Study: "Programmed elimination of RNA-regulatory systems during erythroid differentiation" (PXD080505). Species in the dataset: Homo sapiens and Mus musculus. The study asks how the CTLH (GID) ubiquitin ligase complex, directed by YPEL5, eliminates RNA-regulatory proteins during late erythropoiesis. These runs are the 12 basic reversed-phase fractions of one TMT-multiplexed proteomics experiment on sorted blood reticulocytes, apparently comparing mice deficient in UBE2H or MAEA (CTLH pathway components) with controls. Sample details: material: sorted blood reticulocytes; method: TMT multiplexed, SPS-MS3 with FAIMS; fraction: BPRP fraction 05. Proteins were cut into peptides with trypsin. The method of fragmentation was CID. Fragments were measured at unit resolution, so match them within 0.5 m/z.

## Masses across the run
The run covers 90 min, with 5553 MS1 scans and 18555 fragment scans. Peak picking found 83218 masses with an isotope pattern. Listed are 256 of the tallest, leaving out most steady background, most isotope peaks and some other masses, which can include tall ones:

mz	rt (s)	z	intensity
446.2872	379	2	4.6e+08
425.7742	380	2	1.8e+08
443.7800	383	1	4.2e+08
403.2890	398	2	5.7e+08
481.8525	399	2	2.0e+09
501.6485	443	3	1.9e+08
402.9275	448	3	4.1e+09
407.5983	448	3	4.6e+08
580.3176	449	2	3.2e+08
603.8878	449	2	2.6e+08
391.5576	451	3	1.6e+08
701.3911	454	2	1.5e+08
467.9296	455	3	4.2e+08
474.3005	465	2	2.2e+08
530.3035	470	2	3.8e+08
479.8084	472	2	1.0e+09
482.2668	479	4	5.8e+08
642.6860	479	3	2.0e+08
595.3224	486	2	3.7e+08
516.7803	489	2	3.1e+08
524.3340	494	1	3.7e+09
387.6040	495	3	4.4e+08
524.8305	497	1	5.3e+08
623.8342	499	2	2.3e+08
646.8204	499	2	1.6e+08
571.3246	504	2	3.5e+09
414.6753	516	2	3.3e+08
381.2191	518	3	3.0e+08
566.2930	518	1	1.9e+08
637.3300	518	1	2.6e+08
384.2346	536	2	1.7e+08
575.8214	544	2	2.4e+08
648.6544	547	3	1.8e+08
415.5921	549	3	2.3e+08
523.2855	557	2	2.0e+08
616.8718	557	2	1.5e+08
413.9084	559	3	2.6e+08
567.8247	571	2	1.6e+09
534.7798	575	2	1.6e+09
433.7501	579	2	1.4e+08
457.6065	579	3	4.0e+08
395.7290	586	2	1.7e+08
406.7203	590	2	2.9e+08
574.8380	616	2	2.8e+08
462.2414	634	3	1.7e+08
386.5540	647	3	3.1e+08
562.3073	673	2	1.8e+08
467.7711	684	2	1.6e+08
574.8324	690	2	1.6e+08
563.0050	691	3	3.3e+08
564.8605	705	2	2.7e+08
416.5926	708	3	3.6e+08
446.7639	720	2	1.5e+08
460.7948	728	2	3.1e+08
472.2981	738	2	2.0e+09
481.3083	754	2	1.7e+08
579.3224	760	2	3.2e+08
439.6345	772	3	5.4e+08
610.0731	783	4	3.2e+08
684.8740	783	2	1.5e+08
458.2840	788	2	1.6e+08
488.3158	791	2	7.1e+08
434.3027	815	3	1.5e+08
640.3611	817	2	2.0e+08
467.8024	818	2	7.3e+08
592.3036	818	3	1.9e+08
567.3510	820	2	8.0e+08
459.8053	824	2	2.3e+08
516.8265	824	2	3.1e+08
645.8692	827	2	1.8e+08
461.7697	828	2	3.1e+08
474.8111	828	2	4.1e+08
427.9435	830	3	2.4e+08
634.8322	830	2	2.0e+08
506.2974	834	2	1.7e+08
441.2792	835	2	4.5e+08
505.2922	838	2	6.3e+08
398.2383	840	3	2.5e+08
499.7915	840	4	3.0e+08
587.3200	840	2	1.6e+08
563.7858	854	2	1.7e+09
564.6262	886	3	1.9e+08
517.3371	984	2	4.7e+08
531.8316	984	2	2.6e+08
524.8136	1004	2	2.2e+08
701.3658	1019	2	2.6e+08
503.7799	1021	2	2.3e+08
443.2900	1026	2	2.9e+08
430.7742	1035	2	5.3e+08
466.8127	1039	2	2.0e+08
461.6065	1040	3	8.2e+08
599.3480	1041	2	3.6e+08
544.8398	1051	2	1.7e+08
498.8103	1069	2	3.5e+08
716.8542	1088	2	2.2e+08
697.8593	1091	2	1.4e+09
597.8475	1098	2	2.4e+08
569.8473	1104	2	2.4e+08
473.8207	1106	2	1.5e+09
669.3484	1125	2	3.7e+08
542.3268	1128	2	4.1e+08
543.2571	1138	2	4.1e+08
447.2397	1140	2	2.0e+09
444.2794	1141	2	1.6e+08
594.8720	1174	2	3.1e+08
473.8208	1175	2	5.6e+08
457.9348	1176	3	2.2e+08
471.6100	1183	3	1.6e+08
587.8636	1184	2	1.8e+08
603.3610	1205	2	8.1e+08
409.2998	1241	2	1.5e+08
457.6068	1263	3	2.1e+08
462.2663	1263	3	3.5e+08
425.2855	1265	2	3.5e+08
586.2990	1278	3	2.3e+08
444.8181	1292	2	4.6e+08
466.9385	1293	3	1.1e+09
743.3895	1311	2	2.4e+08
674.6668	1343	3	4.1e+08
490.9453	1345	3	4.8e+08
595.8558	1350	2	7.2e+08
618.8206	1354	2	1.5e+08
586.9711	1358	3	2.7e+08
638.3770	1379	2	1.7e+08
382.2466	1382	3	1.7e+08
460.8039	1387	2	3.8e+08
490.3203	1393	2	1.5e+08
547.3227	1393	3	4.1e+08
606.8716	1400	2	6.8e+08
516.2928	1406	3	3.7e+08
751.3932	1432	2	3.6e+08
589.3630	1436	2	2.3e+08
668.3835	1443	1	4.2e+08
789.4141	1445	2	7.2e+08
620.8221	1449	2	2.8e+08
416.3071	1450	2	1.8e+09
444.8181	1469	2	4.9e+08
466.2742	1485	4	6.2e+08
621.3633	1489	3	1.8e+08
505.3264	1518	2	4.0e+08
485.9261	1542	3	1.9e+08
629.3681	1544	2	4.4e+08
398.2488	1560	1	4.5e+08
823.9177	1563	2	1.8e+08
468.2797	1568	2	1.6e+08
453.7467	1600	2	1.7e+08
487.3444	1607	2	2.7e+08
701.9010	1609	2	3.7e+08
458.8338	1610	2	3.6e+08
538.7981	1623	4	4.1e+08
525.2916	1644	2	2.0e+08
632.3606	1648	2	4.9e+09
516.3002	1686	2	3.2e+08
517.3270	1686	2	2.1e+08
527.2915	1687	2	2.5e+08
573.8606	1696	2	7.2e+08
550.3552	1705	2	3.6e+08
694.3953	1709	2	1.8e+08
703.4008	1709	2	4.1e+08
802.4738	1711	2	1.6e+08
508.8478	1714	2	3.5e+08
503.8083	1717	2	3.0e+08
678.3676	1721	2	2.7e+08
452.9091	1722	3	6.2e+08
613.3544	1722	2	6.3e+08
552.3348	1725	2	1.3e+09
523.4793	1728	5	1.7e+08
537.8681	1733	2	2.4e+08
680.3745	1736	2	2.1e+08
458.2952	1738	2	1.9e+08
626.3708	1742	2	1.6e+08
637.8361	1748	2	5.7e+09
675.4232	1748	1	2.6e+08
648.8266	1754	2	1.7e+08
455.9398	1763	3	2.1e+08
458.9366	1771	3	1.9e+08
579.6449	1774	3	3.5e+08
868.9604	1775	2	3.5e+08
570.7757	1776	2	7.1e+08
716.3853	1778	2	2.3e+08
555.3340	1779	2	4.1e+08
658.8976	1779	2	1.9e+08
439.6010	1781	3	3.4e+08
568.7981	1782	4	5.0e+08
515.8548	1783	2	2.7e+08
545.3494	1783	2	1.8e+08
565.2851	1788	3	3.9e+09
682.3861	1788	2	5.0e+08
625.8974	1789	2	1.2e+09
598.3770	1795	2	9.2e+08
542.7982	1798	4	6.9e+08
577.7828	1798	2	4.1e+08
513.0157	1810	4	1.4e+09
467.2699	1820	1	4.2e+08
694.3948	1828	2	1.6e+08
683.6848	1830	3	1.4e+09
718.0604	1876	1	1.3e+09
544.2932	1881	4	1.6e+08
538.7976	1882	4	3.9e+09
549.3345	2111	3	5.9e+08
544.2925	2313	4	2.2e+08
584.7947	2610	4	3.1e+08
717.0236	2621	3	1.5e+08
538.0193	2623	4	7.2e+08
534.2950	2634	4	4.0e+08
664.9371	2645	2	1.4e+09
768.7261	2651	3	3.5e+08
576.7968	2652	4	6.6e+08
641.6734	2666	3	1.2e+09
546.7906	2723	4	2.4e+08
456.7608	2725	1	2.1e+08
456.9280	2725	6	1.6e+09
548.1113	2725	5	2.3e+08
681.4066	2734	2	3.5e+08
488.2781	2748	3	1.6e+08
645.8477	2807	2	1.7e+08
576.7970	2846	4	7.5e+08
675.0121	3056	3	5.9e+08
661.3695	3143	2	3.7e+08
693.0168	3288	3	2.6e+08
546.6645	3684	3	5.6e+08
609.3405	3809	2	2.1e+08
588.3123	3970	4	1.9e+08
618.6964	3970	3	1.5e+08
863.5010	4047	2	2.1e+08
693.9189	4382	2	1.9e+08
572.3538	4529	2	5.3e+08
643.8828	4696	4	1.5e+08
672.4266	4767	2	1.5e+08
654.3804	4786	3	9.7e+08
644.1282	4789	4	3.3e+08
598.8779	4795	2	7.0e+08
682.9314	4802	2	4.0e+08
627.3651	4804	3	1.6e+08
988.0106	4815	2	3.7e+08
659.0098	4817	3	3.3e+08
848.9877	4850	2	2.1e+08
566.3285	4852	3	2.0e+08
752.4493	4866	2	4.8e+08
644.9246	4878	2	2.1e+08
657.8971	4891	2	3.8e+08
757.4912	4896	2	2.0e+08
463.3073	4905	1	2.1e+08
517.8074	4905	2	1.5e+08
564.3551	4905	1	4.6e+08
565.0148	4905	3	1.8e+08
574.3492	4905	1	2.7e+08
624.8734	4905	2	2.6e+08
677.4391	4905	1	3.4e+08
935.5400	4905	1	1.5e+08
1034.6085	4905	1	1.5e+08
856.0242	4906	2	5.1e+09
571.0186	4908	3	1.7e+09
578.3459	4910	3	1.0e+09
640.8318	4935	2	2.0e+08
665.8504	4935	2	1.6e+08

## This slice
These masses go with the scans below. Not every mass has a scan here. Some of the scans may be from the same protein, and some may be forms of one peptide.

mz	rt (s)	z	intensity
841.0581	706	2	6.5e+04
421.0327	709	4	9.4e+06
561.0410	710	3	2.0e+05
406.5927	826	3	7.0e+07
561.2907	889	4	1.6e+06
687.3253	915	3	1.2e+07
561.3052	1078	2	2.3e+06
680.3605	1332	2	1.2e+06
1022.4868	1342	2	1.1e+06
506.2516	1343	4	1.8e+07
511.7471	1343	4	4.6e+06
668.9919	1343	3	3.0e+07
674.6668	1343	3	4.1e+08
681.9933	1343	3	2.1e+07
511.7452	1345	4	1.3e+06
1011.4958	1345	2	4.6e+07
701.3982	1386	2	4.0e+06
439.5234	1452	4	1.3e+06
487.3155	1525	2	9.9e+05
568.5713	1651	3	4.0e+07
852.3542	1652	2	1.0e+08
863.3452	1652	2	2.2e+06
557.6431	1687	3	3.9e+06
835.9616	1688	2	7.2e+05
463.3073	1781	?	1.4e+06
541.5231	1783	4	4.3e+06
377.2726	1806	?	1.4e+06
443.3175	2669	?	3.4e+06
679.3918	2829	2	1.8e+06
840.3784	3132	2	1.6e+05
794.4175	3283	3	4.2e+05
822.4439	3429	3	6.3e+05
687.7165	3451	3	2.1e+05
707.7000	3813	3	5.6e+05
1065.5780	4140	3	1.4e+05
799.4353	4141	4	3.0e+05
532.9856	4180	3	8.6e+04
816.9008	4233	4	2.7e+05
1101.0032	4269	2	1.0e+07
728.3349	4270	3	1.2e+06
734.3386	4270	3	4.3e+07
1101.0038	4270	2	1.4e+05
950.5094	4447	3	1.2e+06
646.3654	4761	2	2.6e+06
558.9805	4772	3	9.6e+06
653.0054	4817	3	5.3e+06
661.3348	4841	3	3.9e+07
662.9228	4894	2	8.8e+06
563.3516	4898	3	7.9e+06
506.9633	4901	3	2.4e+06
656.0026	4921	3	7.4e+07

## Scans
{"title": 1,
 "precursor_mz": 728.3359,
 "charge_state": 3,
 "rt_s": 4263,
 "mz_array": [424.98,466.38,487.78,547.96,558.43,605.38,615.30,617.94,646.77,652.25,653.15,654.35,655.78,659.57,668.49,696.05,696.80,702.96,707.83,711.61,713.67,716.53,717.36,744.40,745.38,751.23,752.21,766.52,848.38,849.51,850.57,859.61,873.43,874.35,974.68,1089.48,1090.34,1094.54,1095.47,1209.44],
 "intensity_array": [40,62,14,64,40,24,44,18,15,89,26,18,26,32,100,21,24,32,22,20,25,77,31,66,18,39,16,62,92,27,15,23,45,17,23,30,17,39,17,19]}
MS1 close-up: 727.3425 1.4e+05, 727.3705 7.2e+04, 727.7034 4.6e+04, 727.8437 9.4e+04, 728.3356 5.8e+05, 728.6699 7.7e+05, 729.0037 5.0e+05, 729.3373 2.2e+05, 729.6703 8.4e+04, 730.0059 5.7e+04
Fragment ions: b10++ 668.49, y6 848.38, y4 652.25, b5 744.40, y8++ 547.96, y7++ or y3 466.38, b12++ 766.52, b6 873.43, b4 615.30, b3 558.43, y6++ 424.98, y8 1094.54, y5 751.23, b10-H2O++ 659.57, b8 1089.48, y6 13C 849.51, y10++ 655.78, y4 13C 653.15, y9++ 605.38, b13++ 859.61, b11-H2O++ 707.83, y9 1209.44, b9-H2O++ 617.94, b5 13C 745.38, b8 13C 1090.34, b6 13C 874.35, y8 13C 1095.47, y5 13C 752.21, y10-H2O++ 646.77, b7++ 487.78
Peptide: [+229.1629]-AAWGEETDYT[-18.0106]PVWC[+57.0215]MR (0.75); [+229.1629]-AAWGEETD[-18.0106]YTPVWC[+57.0215]MR (0.10)
Protein: Uroporphyrinogen decarboxylase (Urod, P70697)

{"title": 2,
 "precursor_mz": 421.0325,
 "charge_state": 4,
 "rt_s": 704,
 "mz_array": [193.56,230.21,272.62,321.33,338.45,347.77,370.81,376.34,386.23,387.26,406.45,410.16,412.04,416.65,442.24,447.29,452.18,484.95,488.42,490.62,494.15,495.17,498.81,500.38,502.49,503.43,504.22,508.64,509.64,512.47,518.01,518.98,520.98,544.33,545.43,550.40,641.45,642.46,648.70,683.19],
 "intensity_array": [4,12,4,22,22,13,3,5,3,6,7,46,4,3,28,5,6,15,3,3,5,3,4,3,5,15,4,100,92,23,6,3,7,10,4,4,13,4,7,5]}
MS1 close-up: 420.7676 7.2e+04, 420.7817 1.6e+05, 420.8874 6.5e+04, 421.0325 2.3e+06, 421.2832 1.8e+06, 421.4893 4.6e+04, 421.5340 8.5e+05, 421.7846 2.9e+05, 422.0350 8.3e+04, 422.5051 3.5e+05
Fragment ions: y4++ 321.33, b5+++ 347.77, y4 641.45, y3 544.33, b5++ 520.98, y1 376.34, y2 447.29, y6++ 550.40, y4 13C 642.46, y3 13C 545.43, b1 386.23
Peptide: [+229.1629]-RPVTK[+229.1629]PPAK[+229.1629] (0.99)
Protein: HECT domain E3 ubiquitin protein ligase 4 (Hectd4, E9Q2E4)

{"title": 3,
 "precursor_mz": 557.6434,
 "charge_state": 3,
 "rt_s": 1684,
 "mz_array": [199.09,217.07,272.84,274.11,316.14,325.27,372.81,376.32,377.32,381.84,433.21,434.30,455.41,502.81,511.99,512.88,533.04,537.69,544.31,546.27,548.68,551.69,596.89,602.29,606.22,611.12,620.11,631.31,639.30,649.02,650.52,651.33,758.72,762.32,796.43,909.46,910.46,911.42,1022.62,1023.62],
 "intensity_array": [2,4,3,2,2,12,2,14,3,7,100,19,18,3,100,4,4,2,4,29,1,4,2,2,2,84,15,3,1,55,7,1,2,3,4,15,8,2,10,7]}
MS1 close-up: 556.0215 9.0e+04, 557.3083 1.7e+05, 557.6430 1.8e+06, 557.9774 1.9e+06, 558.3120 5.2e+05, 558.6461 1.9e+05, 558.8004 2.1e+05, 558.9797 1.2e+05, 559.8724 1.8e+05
Fragment ions: y2 433.21, b9++ 511.99, y9++ 611.12, b10-H2O++ 546.27, y2 13C 434.30, b8++ 455.41, b11++ 620.11, b8 909.46, y1 376.32, b6-H2O++ or y4++ 325.27, b9 1022.62, b8 13C 910.46, b9 13C 1023.62, y5++ 381.84, b7 796.43, p-H2O+++ 551.69, y3-H2O 544.31, y1 13C 377.32, y4-H2O 631.31, y5 762.32
Peptide: HLVTSEELISEGK[+229.1629] (0.99)
Protein: ADP-sugar pyrophosphatase (Nudt5, Q9JKX6)

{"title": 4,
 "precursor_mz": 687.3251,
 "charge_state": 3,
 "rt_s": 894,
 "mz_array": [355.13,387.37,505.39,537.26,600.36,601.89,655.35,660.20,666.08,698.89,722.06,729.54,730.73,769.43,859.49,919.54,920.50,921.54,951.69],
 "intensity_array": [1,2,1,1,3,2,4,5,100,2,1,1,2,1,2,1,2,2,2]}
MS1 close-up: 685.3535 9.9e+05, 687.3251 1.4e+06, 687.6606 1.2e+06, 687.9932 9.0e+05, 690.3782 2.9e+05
Fragment ions: y9++ 666.08, b10++ 655.35, b4 600.36, y10++ 730.73
Peptide: [+229.1629]-LAADEEENADNNM[+15.9949]K[+229.1629] + a sodium ion in place of a proton (+21.982 Da) (site open) (0.40)
Protein: Transferrin receptor protein 1 (Tfrc, Q62351), if the peptide is right

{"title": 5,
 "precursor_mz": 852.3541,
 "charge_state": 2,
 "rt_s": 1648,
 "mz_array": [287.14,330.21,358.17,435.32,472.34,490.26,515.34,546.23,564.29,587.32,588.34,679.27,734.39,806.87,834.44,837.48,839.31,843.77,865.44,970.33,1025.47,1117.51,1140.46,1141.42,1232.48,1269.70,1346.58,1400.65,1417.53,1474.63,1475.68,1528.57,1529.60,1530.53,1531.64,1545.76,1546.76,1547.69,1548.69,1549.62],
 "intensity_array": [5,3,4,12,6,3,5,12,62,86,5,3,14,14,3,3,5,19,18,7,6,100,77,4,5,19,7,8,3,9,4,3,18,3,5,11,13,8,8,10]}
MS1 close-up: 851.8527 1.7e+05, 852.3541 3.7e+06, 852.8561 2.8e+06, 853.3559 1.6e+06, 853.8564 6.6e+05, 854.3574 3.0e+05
Fragment ions: y8 1117.51, b4 587.32, b8 1140.46, y4 564.29, b9 1269.70, b11 1529.60, b6 865.44, b5 734.39, y3 435.32, y4-H2O 546.23, b10 1400.65, y7 970.33, y10 1346.58, b7 1025.47, b3 472.34, y9 1232.48, y6 839.31, b4 13C 588.34, b8 13C 1141.42, b2 358.17, b11 13C 1530.53, a2 330.21, y5 679.27, y11 1417.53, a6 837.48
Peptide: [+229.1629]-GANDFMC[+57.0215]DEMER (0.99)
Protein: T-complex protein 1 subunit alpha (Tcp1, P11983)

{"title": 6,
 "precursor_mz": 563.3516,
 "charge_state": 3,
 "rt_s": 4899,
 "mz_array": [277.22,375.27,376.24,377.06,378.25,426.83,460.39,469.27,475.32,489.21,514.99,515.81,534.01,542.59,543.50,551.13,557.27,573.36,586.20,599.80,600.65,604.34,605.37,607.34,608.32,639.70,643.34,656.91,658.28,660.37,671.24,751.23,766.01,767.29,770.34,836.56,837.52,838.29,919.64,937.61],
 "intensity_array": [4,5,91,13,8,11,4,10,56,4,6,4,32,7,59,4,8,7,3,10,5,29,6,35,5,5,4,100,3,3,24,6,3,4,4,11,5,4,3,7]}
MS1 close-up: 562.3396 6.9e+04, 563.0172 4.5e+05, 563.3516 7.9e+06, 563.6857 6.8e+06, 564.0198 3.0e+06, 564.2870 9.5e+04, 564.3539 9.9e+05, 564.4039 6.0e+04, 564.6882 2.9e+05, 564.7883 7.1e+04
Fragment ions: b10++ 656.91, y1 376.24, y2 475.32, b9++ 607.34, b8-H2O++ 534.01, y3 604.34, y1 13C 377.06, b6 836.56, y5++ 426.83, b7++ 469.27, y8++ 573.36, b7 937.61, y3 13C 605.37, b6 13C 837.52, b7-H2O++ 460.39, b7-H2O 919.64
Peptide: [+229.1629]-SLIPPVTFEVK[+229.1629] (0.99)
Protein: Phosphatidylinositol 3,4,5-trisphosphate 5-phosphatase 1 (Inpp5d, Q9ES52)

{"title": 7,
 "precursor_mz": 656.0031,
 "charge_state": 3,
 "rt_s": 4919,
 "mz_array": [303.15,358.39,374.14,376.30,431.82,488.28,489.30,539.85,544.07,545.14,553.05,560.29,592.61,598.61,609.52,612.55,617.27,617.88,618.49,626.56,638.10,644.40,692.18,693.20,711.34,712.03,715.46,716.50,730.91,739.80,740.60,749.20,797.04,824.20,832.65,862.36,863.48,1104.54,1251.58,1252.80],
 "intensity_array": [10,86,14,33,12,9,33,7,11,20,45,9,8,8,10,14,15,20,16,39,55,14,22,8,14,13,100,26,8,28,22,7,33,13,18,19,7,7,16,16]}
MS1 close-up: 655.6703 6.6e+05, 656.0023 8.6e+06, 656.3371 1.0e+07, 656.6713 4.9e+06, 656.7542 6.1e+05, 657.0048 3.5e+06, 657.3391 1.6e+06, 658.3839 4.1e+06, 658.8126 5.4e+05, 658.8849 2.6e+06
Fragment ions: y4 715.46, y4++ or y1-H2O 358.39, y9++ 638.10, y7++ or b10++ 553.05, b11++ 626.56, y2 489.30, y1 376.30, y12++ 797.04, b13++ or y11++ 739.80, y4 13C 716.50, b6 692.18, b5 545.14, b8 862.36, y13++ 832.65, y3 618.49, b11 1251.58, b11-H2O++ 617.27, b3 374.14, y10++ 711.34, b8++ or y5++ 431.82, b2 303.15, y8++ 609.52, b4 488.28, b6 13C 693.20, b7 749.20, b8 13C 863.48
Peptide: [+42.0106]-MEANGFGLQNFPELK[+229.1629] (0.99)
Protein: Uroporphyrinogen decarboxylase (Urod, P70697)

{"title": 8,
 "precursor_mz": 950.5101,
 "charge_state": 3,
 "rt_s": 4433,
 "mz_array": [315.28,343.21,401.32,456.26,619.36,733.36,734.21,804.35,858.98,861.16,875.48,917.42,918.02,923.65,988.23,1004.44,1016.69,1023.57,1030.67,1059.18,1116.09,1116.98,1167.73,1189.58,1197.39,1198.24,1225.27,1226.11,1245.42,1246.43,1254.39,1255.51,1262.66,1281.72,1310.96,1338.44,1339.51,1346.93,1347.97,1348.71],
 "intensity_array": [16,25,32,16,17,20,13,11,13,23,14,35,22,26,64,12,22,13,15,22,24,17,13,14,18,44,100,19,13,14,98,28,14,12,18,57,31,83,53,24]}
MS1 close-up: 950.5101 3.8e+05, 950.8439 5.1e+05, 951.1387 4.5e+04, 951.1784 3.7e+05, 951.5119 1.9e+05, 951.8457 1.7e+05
Fragment ions: b17++ 1225.27, y19++ 1254.39, b13++ 988.23, b19++ 1338.44, y13++ 917.42, y3 401.32, b12++ 923.65, b1 343.21, y17++ 1116.09, y12++ 861.16, y16++ 1059.18, b4 733.36, y18++ 1197.39, b3 619.36, a1 315.28, b2 456.26, y15++ 1030.67, y10 1262.66, y7 875.48, b16++ 1167.73, b14++ 1023.57, b11++ 858.98, y8 1004.44, b18++ 1281.72, y6 804.35
Peptide: [+229.1629]-ILYNGPEITK[+229.1629]EEEAC[+57.0215]QDLLR (0.99)
Protein: HECT domain E3 ubiquitin protein ligase 4 (Hectd4, E9Q2E4)

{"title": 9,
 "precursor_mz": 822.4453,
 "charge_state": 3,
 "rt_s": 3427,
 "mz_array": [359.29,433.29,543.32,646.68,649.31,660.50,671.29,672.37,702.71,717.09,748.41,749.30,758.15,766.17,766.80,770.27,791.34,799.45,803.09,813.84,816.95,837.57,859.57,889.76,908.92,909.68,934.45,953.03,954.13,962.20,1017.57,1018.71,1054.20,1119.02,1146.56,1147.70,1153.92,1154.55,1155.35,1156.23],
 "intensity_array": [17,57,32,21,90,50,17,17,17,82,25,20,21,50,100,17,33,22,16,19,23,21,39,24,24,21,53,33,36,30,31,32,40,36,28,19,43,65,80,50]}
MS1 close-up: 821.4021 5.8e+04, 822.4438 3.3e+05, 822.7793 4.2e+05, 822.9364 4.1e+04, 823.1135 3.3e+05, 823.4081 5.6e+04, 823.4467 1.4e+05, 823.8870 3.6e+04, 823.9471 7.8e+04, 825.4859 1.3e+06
Fragment ions: no assignments
Peptide: unassigned

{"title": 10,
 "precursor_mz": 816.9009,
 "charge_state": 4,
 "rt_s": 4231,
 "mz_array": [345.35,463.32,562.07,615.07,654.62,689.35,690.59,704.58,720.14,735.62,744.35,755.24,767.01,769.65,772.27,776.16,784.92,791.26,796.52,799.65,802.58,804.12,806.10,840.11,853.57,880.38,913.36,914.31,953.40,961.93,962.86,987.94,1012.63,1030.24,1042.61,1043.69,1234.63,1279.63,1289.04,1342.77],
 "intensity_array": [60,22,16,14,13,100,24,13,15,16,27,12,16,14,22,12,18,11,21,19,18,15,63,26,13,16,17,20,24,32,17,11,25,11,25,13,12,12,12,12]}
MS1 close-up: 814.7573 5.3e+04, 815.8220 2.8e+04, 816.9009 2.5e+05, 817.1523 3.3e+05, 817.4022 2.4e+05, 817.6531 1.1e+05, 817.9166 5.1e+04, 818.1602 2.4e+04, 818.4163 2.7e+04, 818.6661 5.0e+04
Fragment ions: y4 689.35, y4++ 345.35, y16++ 961.93, b14-H2O++ 840.11, b7 1042.61, y2 463.32, y12++ 784.92, b9++ 615.07, b7 13C 1043.69, b10 1342.77, b22-H2O++ 1279.63, b17++ 1030.24
Peptide: [+229.1629]-LQAELEEGENPVSAFQSDGTDEPESK[+229.1629] (0.60)
Protein: Nonsense-mediated mRNA decay factor SMG5 (Smg5, Q6ZPY2), if the peptide is right

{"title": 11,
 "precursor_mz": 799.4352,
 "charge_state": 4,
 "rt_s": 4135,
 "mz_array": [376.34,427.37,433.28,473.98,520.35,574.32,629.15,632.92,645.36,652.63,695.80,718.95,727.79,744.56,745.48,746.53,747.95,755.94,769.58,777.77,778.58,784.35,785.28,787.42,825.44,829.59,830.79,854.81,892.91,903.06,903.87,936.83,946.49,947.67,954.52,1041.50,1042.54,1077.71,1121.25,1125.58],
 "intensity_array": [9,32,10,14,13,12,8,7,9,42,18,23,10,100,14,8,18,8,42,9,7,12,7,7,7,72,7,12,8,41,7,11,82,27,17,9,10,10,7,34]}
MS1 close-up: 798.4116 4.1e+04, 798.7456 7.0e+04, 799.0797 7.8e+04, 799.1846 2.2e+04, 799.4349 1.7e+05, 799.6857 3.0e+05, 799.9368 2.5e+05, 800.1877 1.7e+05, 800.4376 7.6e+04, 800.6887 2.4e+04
Fragment ions: b12++ 744.56, y7 946.49, b14++ 829.59, y8++ 652.63, y10++ 769.58, b15++ 903.06, b17++ 1125.58, y7 13C 947.67, y16+++ 718.95, y17+++ 747.95, b7 954.52, y7++ 473.98, y3 520.35, y12++ 854.81, y2 433.28, y16++ 1077.71, b8 1041.50, y1 376.34, b6 825.44, y17++ 1121.25
Peptide: [+229.1629]-GNLDPVESPEGYVAFSK[+229.1629]PTEVSGK[+229.1629] (0.99)
Protein: Transferrin receptor protein 1 (Tfrc, Q62351)

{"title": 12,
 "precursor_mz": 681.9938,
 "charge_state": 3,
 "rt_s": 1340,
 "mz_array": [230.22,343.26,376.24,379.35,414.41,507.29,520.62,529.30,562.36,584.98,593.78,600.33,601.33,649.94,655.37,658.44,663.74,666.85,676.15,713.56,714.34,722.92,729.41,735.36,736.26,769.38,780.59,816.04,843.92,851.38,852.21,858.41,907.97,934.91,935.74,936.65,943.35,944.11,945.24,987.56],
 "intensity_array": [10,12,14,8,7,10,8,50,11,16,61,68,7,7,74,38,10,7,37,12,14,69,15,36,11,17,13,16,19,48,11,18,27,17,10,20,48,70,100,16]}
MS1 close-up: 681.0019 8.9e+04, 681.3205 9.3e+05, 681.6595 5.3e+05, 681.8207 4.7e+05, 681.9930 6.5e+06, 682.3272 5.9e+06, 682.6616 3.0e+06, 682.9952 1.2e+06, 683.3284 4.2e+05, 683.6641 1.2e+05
Fragment ions: b10++ 655.37, y10++ 722.92, b4 600.33, y8++ 593.78, y7++ 529.30, y6 943.35, y13++ 851.38, y9++ 658.44, p-H2O+++ 676.15, y4 735.36, b6 858.41, b12++ 769.38, y12++ 816.04, y8-H2O++ 584.98, b7 987.56, b5 729.41, y1 376.24, y11++ 780.59, b1 343.26, y4 13C 736.26, y2 507.29, b2 414.41, b4 13C 601.33
Peptide: [+229.1629]-LAADEEENADNNMK[+229.1629], carrying a sodium ion in place of a proton (+21.982 Da) at an undetermined site (0.90)
Protein: Transferrin receptor protein 1 (Tfrc, Q62351)

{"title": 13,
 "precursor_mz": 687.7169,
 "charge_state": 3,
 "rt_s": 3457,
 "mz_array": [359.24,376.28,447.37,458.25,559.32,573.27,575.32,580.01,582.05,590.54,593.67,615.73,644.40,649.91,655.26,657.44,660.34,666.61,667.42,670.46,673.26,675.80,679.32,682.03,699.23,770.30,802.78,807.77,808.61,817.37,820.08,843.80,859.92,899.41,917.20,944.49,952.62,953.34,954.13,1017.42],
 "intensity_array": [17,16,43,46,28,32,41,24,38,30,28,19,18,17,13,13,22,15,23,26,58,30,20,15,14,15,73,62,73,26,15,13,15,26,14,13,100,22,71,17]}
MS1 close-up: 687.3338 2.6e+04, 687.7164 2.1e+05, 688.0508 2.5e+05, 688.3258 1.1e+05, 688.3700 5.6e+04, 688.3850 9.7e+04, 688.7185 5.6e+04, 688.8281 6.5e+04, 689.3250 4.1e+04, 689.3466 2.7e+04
Fragment ions: no assignments
Peptide: unknown

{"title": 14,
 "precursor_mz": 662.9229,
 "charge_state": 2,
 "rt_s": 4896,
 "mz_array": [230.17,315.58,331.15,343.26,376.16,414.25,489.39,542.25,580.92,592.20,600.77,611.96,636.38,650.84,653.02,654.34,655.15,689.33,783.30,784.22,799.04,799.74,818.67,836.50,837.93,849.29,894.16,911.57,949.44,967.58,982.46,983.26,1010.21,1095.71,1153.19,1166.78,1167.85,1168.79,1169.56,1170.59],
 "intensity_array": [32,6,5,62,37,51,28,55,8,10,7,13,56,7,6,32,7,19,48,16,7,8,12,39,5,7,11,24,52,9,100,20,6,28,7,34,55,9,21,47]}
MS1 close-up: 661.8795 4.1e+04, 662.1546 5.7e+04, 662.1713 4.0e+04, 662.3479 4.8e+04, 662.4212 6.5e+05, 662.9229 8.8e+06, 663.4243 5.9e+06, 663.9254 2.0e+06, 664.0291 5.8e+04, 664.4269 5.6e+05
Fragment ions: y6 982.46, b1 343.26, y3 636.38, b3 542.25, b6 949.44, b2 414.25, y4 783.30, b5 836.50, y1 376.16, p-H2O++ 654.34, y2 489.39, y5 911.57, y6 13C 983.26, b4 689.33, y4 13C 784.22
Peptide: [+229.1629]-LAQFFLK[+229.1629] (0.99)
Protein: PAS domain-containing serine/threonine-protein kinase (Pask, Q8CEE6)

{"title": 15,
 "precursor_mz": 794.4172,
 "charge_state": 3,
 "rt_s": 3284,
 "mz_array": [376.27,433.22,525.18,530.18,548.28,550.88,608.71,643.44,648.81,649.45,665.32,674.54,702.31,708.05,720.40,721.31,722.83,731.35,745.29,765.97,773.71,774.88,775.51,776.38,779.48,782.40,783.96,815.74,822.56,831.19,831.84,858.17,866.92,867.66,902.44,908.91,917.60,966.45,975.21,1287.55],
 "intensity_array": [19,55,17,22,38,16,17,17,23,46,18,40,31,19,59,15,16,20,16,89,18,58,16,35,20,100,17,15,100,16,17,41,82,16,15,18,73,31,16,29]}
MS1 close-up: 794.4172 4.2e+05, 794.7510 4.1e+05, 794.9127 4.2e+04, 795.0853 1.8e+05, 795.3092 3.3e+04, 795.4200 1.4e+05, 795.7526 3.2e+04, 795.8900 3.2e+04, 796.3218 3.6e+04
Fragment ions: b14-H2O++ 822.56, b13-H2O++ 765.97, b15++ 866.92, b16++ 917.60, y5 720.40, b13++ 774.88, y2 433.22, y4 649.45, b15-H2O++ 858.17, b11++ 674.54, y3 548.28, b12++ 731.35, y1 376.27, b11-H2O++ 665.32, b16-H2O++ or b16-NH3++ 908.91, b4 643.44, b14++ 831.84, b10-H2O++ 608.71, b12-H2O++ or b12-NH3++ 722.83, b17++ 975.21, y7-H2O 902.44, y5 13C 721.31
Peptide: [+229.1629]-SLVNSC[+57.0215]GTADINSLATDGK[+229.1629] (0.90)
Protein: Ubiquitin carboxyl-terminal hydrolase 4 (Usp4, P35123)

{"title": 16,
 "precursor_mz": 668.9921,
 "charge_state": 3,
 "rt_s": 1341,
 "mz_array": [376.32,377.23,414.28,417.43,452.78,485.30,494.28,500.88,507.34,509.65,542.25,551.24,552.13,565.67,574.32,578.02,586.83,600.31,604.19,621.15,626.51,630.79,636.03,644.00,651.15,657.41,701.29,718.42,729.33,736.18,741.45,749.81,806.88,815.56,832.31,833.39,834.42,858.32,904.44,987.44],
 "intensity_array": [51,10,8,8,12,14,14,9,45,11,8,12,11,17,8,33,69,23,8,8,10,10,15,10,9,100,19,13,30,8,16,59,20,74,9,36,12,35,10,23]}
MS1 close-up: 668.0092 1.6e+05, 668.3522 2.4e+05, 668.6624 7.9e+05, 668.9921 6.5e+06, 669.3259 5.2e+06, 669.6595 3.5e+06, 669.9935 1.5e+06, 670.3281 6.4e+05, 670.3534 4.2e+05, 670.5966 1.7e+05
Fragment ions: b13++ 815.56, b9++ 586.83, b12++ 749.81, y1 376.32, y2 507.34, y5 833.39, b6 858.32, b9-H2O++ 578.02, b5 729.33, b7 987.44, b4 600.31, y4-NH3 or a5 701.29, b7++ 494.28, b3 485.30, y4 718.42, y5 13C 834.42, y6++ 452.78, b8++ 551.24, y7++ 509.65, y1 13C 377.23, y6 904.44, y7-H2O++ 500.88, y13++ 832.31, b2 414.28, y8++ 574.32, y5++ 417.43, b8-H2O++ 542.25
Peptide: [+229.1629]-LAADEEENADN[-17.0265]NMK[+229.1629] (0.45); [+229.1629]-LAADEEENADNN[-17.0265]MK[+229.1629] (0.30)
Protein: Transferrin receptor protein 1 (Tfrc, Q62351), if the peptide is right

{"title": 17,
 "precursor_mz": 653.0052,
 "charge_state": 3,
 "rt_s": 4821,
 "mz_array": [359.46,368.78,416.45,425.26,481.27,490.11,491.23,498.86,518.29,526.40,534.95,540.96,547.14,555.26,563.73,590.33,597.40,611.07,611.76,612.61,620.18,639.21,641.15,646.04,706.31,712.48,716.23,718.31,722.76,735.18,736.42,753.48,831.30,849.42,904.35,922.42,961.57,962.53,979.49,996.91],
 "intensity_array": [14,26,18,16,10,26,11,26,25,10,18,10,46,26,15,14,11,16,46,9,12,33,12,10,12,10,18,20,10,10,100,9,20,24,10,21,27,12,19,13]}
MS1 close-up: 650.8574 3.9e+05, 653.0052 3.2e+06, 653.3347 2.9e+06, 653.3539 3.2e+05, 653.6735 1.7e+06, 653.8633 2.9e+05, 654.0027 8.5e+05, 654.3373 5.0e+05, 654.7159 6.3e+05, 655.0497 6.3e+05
Fragment ions: y6 736.42, b10++ 611.76, b9++ 547.14, y5 639.21, y6++ 368.78, b8++ 518.29, y8 922.42, b5 718.31, b6 831.30, y9 979.49, b12++ 716.23, y10++ 563.73, y11++ 620.18, y4 526.40
Peptide: [+229.1629]-SAFS[-18.0106]NLFGGEPLSYTR (0.55); [+229.1629]-S[-18.0106]AFSNLFGGEPLSYTR (0.30)
Protein: Transferrin receptor protein 1 (Tfrc, Q62351)

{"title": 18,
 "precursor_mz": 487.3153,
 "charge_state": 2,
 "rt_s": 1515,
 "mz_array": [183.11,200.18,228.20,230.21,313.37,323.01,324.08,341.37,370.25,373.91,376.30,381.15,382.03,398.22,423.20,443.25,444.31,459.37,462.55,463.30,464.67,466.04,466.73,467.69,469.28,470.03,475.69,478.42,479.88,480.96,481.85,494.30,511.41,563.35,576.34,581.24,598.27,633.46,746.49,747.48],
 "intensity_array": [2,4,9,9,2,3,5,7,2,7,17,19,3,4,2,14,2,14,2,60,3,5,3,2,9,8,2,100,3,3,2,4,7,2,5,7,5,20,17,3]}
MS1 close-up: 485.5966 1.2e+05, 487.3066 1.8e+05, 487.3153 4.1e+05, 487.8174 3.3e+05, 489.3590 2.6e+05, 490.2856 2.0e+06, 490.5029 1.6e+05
Fragment ions: p-H2O++ 478.42, y2 463.30, y4 633.46, b4-NH3 381.15, y5 746.49, y1 376.30, b2 228.20, b5 511.41, b3 341.37, y5++ 373.91, b6 598.27, b3-NH3 324.08, y3 576.34, b5-NH3 494.30, a2 200.18, b4 398.22, y5 13C 747.48, b4-NH3 13C 382.03, a3 313.37
Peptide: QVLGLSK[+229.1629] (0.99)
Protein: GTP cyclohydrolase 1 (Gch1, Q05915)

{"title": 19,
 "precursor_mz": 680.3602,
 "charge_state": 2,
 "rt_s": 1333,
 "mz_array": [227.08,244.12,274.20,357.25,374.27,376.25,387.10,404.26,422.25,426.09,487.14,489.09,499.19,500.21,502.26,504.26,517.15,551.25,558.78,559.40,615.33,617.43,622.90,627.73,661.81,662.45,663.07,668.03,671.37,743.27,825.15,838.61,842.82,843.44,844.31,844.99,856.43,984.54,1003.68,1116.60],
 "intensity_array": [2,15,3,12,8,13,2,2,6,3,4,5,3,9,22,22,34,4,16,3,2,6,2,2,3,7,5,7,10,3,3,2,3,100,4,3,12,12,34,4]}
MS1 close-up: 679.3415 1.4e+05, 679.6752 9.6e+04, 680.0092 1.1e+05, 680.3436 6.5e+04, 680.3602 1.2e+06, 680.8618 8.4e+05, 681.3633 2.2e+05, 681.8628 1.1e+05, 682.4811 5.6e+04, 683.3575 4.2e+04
Fragment ions: y5 843.44, y6 1003.68, b4 517.15, y2 504.26, y6++ 502.26, y7++ 558.78, b2 244.12, y1 376.25, b7 856.43, b3 357.25, b8 984.54, p-H2O++ 671.37, b4-NH3 500.21, y5++ 422.25, y3 617.43, y5 13C 844.31, y7 1116.60, b6 743.27, b4-H2O 499.19, b2-NH3 227.08, y8++ 622.90
Peptide: DQIC[+57.0215]PEIQK[+229.1629] (0.99)
Protein: HECT domain E3 ubiquitin protein ligase 4 (Hectd4, E9Q2E4)

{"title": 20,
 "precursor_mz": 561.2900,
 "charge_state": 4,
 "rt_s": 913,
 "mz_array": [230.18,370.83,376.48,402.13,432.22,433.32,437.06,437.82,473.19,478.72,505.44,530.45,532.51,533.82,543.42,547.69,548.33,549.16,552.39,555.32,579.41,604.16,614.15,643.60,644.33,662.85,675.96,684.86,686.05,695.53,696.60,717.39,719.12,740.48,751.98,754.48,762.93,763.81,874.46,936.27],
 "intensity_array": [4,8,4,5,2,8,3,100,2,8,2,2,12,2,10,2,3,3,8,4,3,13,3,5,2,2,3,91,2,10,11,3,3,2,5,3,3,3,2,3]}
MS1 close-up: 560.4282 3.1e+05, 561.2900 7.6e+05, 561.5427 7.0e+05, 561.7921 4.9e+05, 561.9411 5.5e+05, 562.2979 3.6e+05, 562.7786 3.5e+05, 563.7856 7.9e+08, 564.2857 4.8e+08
Fragment ions: b4++ 437.82, y11++ 684.86, y8++ 543.42, y5++ 370.83, y2 433.32, y7++ 478.72, y3-H2O 552.39, b2 402.13, b10++ 751.98, y1 376.48, b7++ 579.41, y5 740.48, b4 874.46
Peptide: [+229.1629]-GDK[+229.1629]DPGEESEAVDGK[+229.1629] + a sodium ion in place of a proton (+21.982 Da) (site open) (0.90)
Protein: HECT domain E3 ubiquitin protein ligase 4 (Hectd4, E9Q2E4)

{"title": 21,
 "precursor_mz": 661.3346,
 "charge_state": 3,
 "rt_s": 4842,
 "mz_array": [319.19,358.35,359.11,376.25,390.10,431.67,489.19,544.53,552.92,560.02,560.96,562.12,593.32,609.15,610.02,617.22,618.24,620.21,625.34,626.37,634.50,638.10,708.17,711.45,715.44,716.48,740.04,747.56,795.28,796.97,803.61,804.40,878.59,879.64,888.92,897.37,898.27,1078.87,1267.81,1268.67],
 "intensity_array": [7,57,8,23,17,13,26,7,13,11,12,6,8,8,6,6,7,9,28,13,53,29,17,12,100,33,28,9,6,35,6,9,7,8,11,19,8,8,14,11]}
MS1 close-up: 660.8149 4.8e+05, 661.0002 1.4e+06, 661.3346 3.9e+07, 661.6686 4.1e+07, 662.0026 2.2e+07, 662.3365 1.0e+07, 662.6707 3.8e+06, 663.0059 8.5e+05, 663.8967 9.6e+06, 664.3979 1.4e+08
Against scan 7, this peptide measures about 15.99 Da heavier. Recurring here: scan 7's y1, y2, y3, y4, y8++, y9++, y10++ and y12++. Moved by the same mass, divided by the ion's charge: that scan's b2 to 319.19, b3 to 390.10, b6 to 708.17, b8 to 878.59, b11++ to 634.50.
Fragment ions: y4 715.44, y4++ or y1-H2O 358.35, b11++ 634.50, y12++ 796.97, y4 13C 716.48, y9++ 638.10, y11++ 740.04, b11-H2O++ 625.34, y2 489.19, y1 376.25, y14++ 897.37, b3 390.10, b6 708.17, y7++ 552.92, b10++ 560.96, y10++ 711.45, b13++ 747.56, y8++ 609.15, y3 618.24, b8 878.59, b2 319.19
Peptide: [+42.0106]-M[+15.9949]EANGFGLQNFPELK[+229.1629] (0.99)
Protein: Uroporphyrinogen decarboxylase (Urod, P70697)

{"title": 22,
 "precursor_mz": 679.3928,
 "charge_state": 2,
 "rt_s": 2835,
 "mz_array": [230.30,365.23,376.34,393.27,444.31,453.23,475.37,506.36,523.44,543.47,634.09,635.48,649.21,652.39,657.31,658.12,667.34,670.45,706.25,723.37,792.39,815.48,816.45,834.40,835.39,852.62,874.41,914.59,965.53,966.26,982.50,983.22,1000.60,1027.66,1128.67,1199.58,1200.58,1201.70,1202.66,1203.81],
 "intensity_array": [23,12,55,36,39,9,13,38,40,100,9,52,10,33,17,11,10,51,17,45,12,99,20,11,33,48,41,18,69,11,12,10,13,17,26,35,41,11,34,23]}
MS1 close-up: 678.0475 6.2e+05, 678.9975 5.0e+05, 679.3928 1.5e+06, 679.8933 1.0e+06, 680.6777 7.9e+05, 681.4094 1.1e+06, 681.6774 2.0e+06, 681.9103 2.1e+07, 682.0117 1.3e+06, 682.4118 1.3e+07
Fragment ions: y6 965.53, y1 376.34, b3 635.48, p-H2O++ 670.45, y5 852.62, y4 723.37, y2 523.44, b2 506.36, b1 393.27, y3 652.39, b5 835.39, b4 706.25, a1 365.23, b6 982.50, y5-H2O 834.40
Peptide: [+229.1629]-YLEAEFK[+229.1629] (0.99)
Protein: Nonsense-mediated mRNA decay factor SMG5 (Smg5, Q6ZPY2)

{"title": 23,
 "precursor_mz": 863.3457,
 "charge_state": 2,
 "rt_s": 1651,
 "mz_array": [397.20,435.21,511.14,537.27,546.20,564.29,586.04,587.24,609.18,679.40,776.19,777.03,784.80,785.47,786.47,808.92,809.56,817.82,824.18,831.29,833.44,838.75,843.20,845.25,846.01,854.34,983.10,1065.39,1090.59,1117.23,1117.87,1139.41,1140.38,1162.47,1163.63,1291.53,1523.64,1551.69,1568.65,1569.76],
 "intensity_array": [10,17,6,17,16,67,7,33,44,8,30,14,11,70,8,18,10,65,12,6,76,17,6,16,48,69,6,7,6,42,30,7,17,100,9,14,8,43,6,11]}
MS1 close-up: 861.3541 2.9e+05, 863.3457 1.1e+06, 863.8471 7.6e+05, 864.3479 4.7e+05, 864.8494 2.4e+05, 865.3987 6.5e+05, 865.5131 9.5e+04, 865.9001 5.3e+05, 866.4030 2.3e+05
Fragment ions: b8 1162.47, p-H2O++ 854.34, y4 564.29, b4 609.18, b11 1551.69, y8 1117.23, y3 435.21, y4-H2O 546.20, b9 1291.53, b8 13C 1163.63, a11 1523.64, y5 679.40
Peptide: [+229.1629]-GANDFMC[+57.0215]DEMER and a sodium ion in place of a proton (+21.982 Da), position not fixed by the fragments (0.40)
Protein: T-complex protein 1 subunit alpha (Tcp1, P11983), if the peptide is right

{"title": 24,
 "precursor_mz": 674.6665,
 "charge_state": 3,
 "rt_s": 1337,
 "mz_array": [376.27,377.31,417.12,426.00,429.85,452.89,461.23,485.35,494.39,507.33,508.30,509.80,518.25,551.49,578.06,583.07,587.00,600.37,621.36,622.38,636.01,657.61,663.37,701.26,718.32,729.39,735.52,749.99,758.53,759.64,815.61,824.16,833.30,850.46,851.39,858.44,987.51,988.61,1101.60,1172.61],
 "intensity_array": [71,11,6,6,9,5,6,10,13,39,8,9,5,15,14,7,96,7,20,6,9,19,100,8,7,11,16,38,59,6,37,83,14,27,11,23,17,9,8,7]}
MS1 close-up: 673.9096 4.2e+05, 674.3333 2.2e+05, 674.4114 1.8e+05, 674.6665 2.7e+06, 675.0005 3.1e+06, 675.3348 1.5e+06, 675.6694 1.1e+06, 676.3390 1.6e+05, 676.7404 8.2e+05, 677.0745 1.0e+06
Compared with scan 12, this peptide measures about 21.98 Da lighter. The peaks in common include that scan's b4, b5, b6, b7, y1, y2 and y4. Shifted by that mass, divided by the ion's charge: that scan's b12++ to 758.53, y7++ to 518.25, y8++ to 583.07.
Fragment ions: b9++ 587.00, b13++ 824.16, y1 376.27, b12++ 758.53, y2 507.33, y5 850.46, b6 858.44, y3 621.36, b7 987.51, y4 735.52, b8++ 551.49, b9-H2O++ 578.06, b7++ 494.39, b5 729.39, y5 13C 851.39, y1 13C 377.31, b3 485.35, b7 13C 988.61, b6++ 429.85, y2 13C 508.30, b11++ 701.26, b8 1101.60, b9 1172.61, b4 600.37, y8++ 583.07, y4-NH3 718.32, y3 13C 622.38, y6++ 461.23, y5++ 426.00, y7++ 518.25
Peptide: [+229.1629]-LAADEEENADNNMK[+229.1629] (0.99)
Protein: Transferrin receptor protein 1 (Tfrc, Q62351)

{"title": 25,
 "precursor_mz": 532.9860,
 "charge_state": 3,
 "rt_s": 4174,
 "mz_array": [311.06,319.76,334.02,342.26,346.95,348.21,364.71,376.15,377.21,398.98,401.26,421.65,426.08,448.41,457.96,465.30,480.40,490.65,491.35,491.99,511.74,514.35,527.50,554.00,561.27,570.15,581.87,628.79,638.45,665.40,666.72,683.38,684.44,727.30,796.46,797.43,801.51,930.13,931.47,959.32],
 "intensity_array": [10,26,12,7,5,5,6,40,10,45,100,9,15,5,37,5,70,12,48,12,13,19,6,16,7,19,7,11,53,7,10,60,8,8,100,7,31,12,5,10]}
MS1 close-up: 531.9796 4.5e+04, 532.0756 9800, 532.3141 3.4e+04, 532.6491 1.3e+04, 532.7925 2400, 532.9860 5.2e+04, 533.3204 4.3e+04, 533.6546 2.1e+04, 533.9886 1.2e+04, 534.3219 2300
Fragment ions: b6 796.46, y4++ 401.26, b7++ 480.40, b5 683.38, y3 638.45, y2 491.35, b6++ 398.98, y1 376.15, y5++ 457.96, y4 801.51, y3++ 319.76, b4 570.15, y6++ 514.35, b8++ 554.00, b7 959.32, y1 13C 377.21, b5 13C 684.44, b6 13C 797.43, b5-H2O 665.40, b5++ 342.26
Peptide: [+229.1629]-AIGVLIYM[+15.9949]DK[+229.1629] (0.99)
Protein: Transferrin receptor protein 1 (Tfrc, Q62351)

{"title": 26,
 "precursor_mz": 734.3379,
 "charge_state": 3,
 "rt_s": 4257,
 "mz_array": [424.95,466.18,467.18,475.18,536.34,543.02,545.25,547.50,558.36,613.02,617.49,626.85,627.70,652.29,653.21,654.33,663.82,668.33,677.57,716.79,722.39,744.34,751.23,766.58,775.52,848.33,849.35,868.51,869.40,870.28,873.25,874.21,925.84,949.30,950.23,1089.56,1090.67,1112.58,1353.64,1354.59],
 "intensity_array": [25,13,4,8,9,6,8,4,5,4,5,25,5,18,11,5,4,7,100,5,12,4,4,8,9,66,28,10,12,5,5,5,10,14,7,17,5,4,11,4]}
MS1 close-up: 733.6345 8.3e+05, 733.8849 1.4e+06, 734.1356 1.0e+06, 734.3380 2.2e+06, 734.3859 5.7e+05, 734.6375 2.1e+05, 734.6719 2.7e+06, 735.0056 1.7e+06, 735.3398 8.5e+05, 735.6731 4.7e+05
Fragment ions: b10++ 677.57, y6 848.33, y6 13C 849.35, b9++ 626.85, y6++ 424.95, y4 652.29, b8 1089.56, y7 949.30, y3 466.18, b10 1353.64, b13++ 868.51, b12++ 775.52, b8-H2O++ 536.34, b8++ 545.25, b12-H2O++ 766.58, y7++ 475.18, b10-H2O++ 668.33, y7 13C 950.23, b11-H2O++ 716.79, b3 558.36, b8 13C 1090.67, y3 13C 467.18, b5 744.34, b10 13C 1354.59, y5 751.23, y8 1112.58
Peptide: [+229.1629]-AAWGEETDYTPVWC[+57.0215]MR (0.99)
Protein: Uroporphyrinogen decarboxylase (Urod, P70697)

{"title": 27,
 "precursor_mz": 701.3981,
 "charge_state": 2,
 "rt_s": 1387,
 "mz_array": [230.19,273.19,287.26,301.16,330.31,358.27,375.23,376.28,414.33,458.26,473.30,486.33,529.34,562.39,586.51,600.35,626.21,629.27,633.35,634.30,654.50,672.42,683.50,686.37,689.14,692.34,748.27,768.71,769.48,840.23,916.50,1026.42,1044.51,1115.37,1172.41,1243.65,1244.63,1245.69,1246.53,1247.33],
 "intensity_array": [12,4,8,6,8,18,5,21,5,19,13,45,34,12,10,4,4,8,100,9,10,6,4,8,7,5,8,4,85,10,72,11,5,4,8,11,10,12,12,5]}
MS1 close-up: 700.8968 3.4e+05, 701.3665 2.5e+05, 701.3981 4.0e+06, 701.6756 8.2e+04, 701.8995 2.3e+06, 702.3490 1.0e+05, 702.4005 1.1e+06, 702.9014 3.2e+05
Fragment ions: y3 633.35, b6 769.48, y6 916.50, b3 486.33, y1 376.28, a3 458.26, b2 358.27, y2 562.39, b8 1026.42, b5 654.50, y3 13C 634.30, a2 330.31, b1 287.26, y7 1044.51, p-H2O++ 692.34
Peptide: [+229.1629]-GAQPADAWK[+229.1629] (0.99)
Protein: GTP cyclohydrolase 1 (Gch1, Q05915)

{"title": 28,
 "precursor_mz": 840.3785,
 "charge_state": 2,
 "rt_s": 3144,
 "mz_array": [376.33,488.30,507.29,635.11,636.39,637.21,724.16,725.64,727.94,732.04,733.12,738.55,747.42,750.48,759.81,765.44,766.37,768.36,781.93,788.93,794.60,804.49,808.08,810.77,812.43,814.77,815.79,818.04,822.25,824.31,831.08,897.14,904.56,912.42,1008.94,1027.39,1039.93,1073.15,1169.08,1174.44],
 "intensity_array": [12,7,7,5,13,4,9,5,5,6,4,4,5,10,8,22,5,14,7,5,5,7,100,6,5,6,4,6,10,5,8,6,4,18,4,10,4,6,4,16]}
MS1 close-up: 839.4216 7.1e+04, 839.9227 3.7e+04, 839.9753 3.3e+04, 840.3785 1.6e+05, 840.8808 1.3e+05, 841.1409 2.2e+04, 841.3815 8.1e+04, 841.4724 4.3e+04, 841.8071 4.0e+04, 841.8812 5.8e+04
Fragment ions: y4 765.44, y5 912.42, y7 1174.44, b7 768.36, y3 636.39, y1 376.33, y6 1027.39, y10++ 724.16, b5-H2O 488.30, y2 507.29, y4 13C 766.37, y4-H2O 747.42, b6-H2O 635.11, y3 13C 637.21
Peptide: MTGSEFDFEEMK[+229.1629] (0.99)
Protein: Rab GDP dissociation inhibitor beta (Gdi2, Q61598)

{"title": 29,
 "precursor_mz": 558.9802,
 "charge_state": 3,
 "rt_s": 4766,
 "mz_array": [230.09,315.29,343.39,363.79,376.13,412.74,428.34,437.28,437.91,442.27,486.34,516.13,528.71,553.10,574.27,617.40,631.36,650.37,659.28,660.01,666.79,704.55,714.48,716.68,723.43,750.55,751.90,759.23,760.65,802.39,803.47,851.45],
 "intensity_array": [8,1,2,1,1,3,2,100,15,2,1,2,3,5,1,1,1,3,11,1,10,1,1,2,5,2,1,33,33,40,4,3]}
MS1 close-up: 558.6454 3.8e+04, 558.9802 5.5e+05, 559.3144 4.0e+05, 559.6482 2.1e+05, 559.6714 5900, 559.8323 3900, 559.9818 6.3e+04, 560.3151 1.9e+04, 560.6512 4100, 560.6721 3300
Fragment ions: a4 659.28, y9++ 666.79, p-H2O+++ 553.10, b5++ 412.74, b9++ 650.37, y5 851.45
Peptide: [+229.1629]-IAC[+57.0215]LDFSLQK[+229.1629] with a sodium ion in place of a proton (+21.982 Da) (unlocalised) (0.40)
Protein: T-complex protein 1 subunit alpha (Tcp1, P11983), if the peptide is right

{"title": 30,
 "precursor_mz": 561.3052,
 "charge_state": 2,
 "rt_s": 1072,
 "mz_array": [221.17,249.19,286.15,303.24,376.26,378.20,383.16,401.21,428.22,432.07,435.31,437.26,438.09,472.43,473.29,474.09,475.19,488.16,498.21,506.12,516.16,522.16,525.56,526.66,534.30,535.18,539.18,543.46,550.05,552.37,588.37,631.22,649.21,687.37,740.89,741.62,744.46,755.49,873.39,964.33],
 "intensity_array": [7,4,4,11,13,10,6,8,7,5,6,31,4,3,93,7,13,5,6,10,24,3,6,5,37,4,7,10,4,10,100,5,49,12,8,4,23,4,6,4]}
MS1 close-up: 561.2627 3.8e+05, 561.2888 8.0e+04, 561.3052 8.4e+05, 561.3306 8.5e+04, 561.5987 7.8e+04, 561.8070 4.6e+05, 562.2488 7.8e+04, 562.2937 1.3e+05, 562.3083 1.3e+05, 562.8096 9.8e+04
Fragment ions: y3 588.37, y2 473.29, b6 649.21, b5 534.30, y6++ 437.26, b5-H2O 516.16, y5 744.46, y1 376.26, y4 687.37, p-H2O++ 552.37, b3 378.20, a2 221.17, y6 873.39, b4 435.31, b6-H2O 631.22, b2 249.19, b5 13C 535.18
Peptide: TFEGVDPK[+229.1629] (0.99)
Protein: Rab GDP dissociation inhibitor beta (Gdi2, Q61598)

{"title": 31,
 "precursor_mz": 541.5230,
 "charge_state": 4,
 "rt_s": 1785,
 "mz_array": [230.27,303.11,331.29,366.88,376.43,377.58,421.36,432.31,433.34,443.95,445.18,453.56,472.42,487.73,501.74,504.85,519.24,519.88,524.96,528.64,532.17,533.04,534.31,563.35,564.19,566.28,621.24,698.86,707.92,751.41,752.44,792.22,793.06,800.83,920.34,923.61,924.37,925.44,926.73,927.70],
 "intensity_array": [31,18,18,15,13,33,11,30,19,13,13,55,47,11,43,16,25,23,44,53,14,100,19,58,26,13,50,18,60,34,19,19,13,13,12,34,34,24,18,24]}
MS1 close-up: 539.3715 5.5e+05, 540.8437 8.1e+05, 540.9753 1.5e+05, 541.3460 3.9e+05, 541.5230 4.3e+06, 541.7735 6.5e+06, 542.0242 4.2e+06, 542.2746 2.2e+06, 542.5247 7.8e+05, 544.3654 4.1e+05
Fragment ions: b12++ 707.92, y4 563.35, b11+++ 453.56, b15+++ 621.24, b12+++ 472.42, b7++ 501.74, y3 432.31, y4 13C 564.19, b13-H2O++ or y14++ 792.22, y2 303.11, b9++ 566.28, b13++ 800.83, y7 920.34
Peptide: [+229.1629]-NVHGDIHAGLNGWMEQR (0.99)
Protein: F-box only protein 30 (Fbxo30, Q8BJL1)

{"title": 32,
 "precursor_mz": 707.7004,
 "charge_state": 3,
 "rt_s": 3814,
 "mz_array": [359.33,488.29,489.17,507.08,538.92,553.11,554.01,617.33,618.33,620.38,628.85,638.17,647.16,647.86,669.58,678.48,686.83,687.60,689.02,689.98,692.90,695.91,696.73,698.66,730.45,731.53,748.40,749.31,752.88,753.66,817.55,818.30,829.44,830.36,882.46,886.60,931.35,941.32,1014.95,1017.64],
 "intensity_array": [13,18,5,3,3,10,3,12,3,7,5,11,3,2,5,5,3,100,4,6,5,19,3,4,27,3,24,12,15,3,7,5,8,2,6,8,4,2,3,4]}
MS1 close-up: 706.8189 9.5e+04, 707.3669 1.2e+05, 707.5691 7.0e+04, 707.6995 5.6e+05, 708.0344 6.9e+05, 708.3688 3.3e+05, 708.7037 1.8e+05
Fragment ions: y12++ 687.60, y6 730.45, b5 748.40, y4 488.29, b12++ 752.88, y3 359.33, y5 617.33, b5 13C 749.31, b8++ 553.11, b4 620.38, y4 13C 489.17, y9 1017.64, y5 13C 618.33, y6 13C 731.53
Peptide: [+229.1629]-SFGVQPC[+57.0215]VSTVLEEPSR (0.99)
Protein: F-box only protein 30 (Fbxo30, Q8BJL1)

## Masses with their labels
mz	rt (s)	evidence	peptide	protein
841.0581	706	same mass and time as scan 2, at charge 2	[+229.1629]-RPVTK[+229.1629]PPAK[+229.1629]	Hectd4
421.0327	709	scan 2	[+229.1629]-RPVTK[+229.1629]PPAK[+229.1629]	Hectd4
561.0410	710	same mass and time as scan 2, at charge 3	[+229.1629]-RPVTK[+229.1629]PPAK[+229.1629]	Hectd4
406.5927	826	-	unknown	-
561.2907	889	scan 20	[+229.1629]-GDK[+229.1629]DPGEESEAVDGK[+229.1629], carrying a sodium ion in place of a proton (+21.982 Da) at an undetermined site	Hectd4
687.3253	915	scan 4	[+229.1629]-LAADEEENADNNM[+15.9949]K[+229.1629] with a sodium ion in place of a proton (+21.982 Da) (unlocalised) (only a guess)	Tfrc, if the peptide is right
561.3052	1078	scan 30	TFEGVDPK[+229.1629]	Gdi2
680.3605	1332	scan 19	DQIC[+57.0215]PEIQK[+229.1629]	Hectd4
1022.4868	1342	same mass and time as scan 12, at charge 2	[+229.1629]-LAADEEENADNNMK[+229.1629] with a sodium ion in place of a proton (+21.982 Da) (unlocalised)	Tfrc
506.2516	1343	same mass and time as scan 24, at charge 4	[+229.1629]-LAADEEENADNNMK[+229.1629]	Tfrc
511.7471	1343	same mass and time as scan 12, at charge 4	[+229.1629]-LAADEEENADNNMK[+229.1629] with a sodium ion in place of a proton (+21.982 Da) (unlocalised)	Tfrc
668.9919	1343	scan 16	[+229.1629]-LAADEEENADN[-17.0265]NMK[+229.1629] (only a guess)	Tfrc, if the peptide is right
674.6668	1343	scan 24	[+229.1629]-LAADEEENADNNMK[+229.1629]	Tfrc
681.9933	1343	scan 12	[+229.1629]-LAADEEENADNNMK[+229.1629], carrying a sodium ion in place of a proton (+21.982 Da) at an undetermined site	Tfrc
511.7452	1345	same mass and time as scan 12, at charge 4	[+229.1629]-LAADEEENADNNMK[+229.1629] with a sodium ion in place of a proton (+21.982 Da); the site is not settled	Tfrc
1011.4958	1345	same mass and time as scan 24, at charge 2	[+229.1629]-LAADEEENADNNMK[+229.1629]	Tfrc
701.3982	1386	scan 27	[+229.1629]-GAQPADAWK[+229.1629]	Gch1
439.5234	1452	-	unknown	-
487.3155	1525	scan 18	QVLGLSK[+229.1629]	Gch1
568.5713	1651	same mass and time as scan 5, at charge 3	[+229.1629]-GANDFMC[+57.0215]DEMER	Tcp1
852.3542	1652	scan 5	[+229.1629]-GANDFMC[+57.0215]DEMER	Tcp1
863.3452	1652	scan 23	[+229.1629]-GANDFMC[+57.0215]DEMER, carrying a sodium ion in place of a proton (+21.982 Da) at an undetermined site (only a guess)	Tcp1, if the peptide is right
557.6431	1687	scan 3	HLVTSEELISEGK[+229.1629]	Nudt5
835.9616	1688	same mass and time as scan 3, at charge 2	HLVTSEELISEGK[+229.1629]	Nudt5
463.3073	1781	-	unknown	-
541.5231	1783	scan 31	[+229.1629]-NVHGDIHAGLNGWMEQR	Fbxo30
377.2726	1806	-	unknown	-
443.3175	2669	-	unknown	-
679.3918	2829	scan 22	[+229.1629]-YLEAEFK[+229.1629]	Smg5
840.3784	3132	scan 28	MTGSEFDFEEMK[+229.1629]	Gdi2
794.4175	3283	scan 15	[+229.1629]-SLVNSC[+57.0215]GTADINSLATDGK[+229.1629]	Usp4
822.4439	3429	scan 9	unknown	-
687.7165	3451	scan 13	unknown	-
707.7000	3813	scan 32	[+229.1629]-SFGVQPC[+57.0215]VSTVLEEPSR	Fbxo30
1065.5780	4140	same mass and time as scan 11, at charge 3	[+229.1629]-GNLDPVESPEGYVAFSK[+229.1629]PTEVSGK[+229.1629]	Tfrc
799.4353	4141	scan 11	[+229.1629]-GNLDPVESPEGYVAFSK[+229.1629]PTEVSGK[+229.1629]	Tfrc
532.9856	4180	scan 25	[+229.1629]-AIGVLIYM[+15.9949]DK[+229.1629]	Tfrc
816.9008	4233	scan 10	[+229.1629]-LQAELEEGENPVSAFQSDGTDEPESK[+229.1629] (uncertain)	Smg5, if the peptide is right
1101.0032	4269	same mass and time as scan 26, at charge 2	[+229.1629]-AAWGEETDYTPVWC[+57.0215]MR	Urod
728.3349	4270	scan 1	[+229.1629]-AAWGEETDYT[-18.0106]PVWC[+57.0215]MR (site uncertain)	Urod
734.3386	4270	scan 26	[+229.1629]-AAWGEETDYTPVWC[+57.0215]MR	Urod
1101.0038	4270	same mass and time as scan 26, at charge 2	[+229.1629]-AAWGEETDYTPVWC[+57.0215]MR	Urod
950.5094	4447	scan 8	[+229.1629]-ILYNGPEITK[+229.1629]EEEAC[+57.0215]QDLLR	Hectd4
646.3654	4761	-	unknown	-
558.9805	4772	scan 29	[+229.1629]-IAC[+57.0215]LDFSLQK[+229.1629] plus a sodium ion in place of a proton (+21.982 Da), site not determined (only a guess)	Tcp1, if the peptide is right
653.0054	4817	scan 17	[+229.1629]-SAFS[-18.0106]NLFGGEPLSYTR (site uncertain)	Tfrc
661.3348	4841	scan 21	[+42.0106]-M[+15.9949]EANGFGLQNFPELK[+229.1629]	Urod
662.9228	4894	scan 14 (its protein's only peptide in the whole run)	[+229.1629]-LAQFFLK[+229.1629]	Pask (rests on one peptide)
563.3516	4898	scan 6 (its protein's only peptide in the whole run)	[+229.1629]-SLIPPVTFEVK[+229.1629]	Inpp5d (rests on one peptide)
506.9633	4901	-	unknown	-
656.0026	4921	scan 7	[+42.0106]-MEANGFGLQNFPELK[+229.1629]	Urod

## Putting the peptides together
- Scans 1, 7, 21 and 26: 2 peptides of Uroporphyrinogen decarboxylase (Urod, P70697). These scans cover residues 1-15 and 22-37 of its 367 residues.
- Scans 2, 8, 19 and 20: 4 peptides of HECT domain E3 ubiquitin protein ligase 4 (Hectd4, E9Q2E4). These scans cover residues 762-770, 1215-1234, 1937-1951 and 3772-3780 of its 4418 residues.
- Scans 11, 12, 17, 24 and 25: 4 peptides of Transferrin receptor protein 1 (Tfrc, Q62351). These scans cover residues 7-22, 40-53, 210-233 and 278-287 of its 763 residues. Scans 4 and 16 may belong here too.
- Scans 18 and 27: 2 peptides of GTP cyclohydrolase 1 (Gch1, Q05915). These scans cover residues 37-45 and 152-158 of its 241 residues.
- Scans 28 and 30: 2 peptides of Rab GDP dissociation inhibitor beta (Gdi2, Q61598). These scans cover residues 157-164 and 424-435 of its 445 residues.
- Scans 31 and 32: 2 peptides of F-box only protein 30 (Fbxo30, Q8BJL1). These scans cover residues 539-555 and 587-603 of its 746 residues.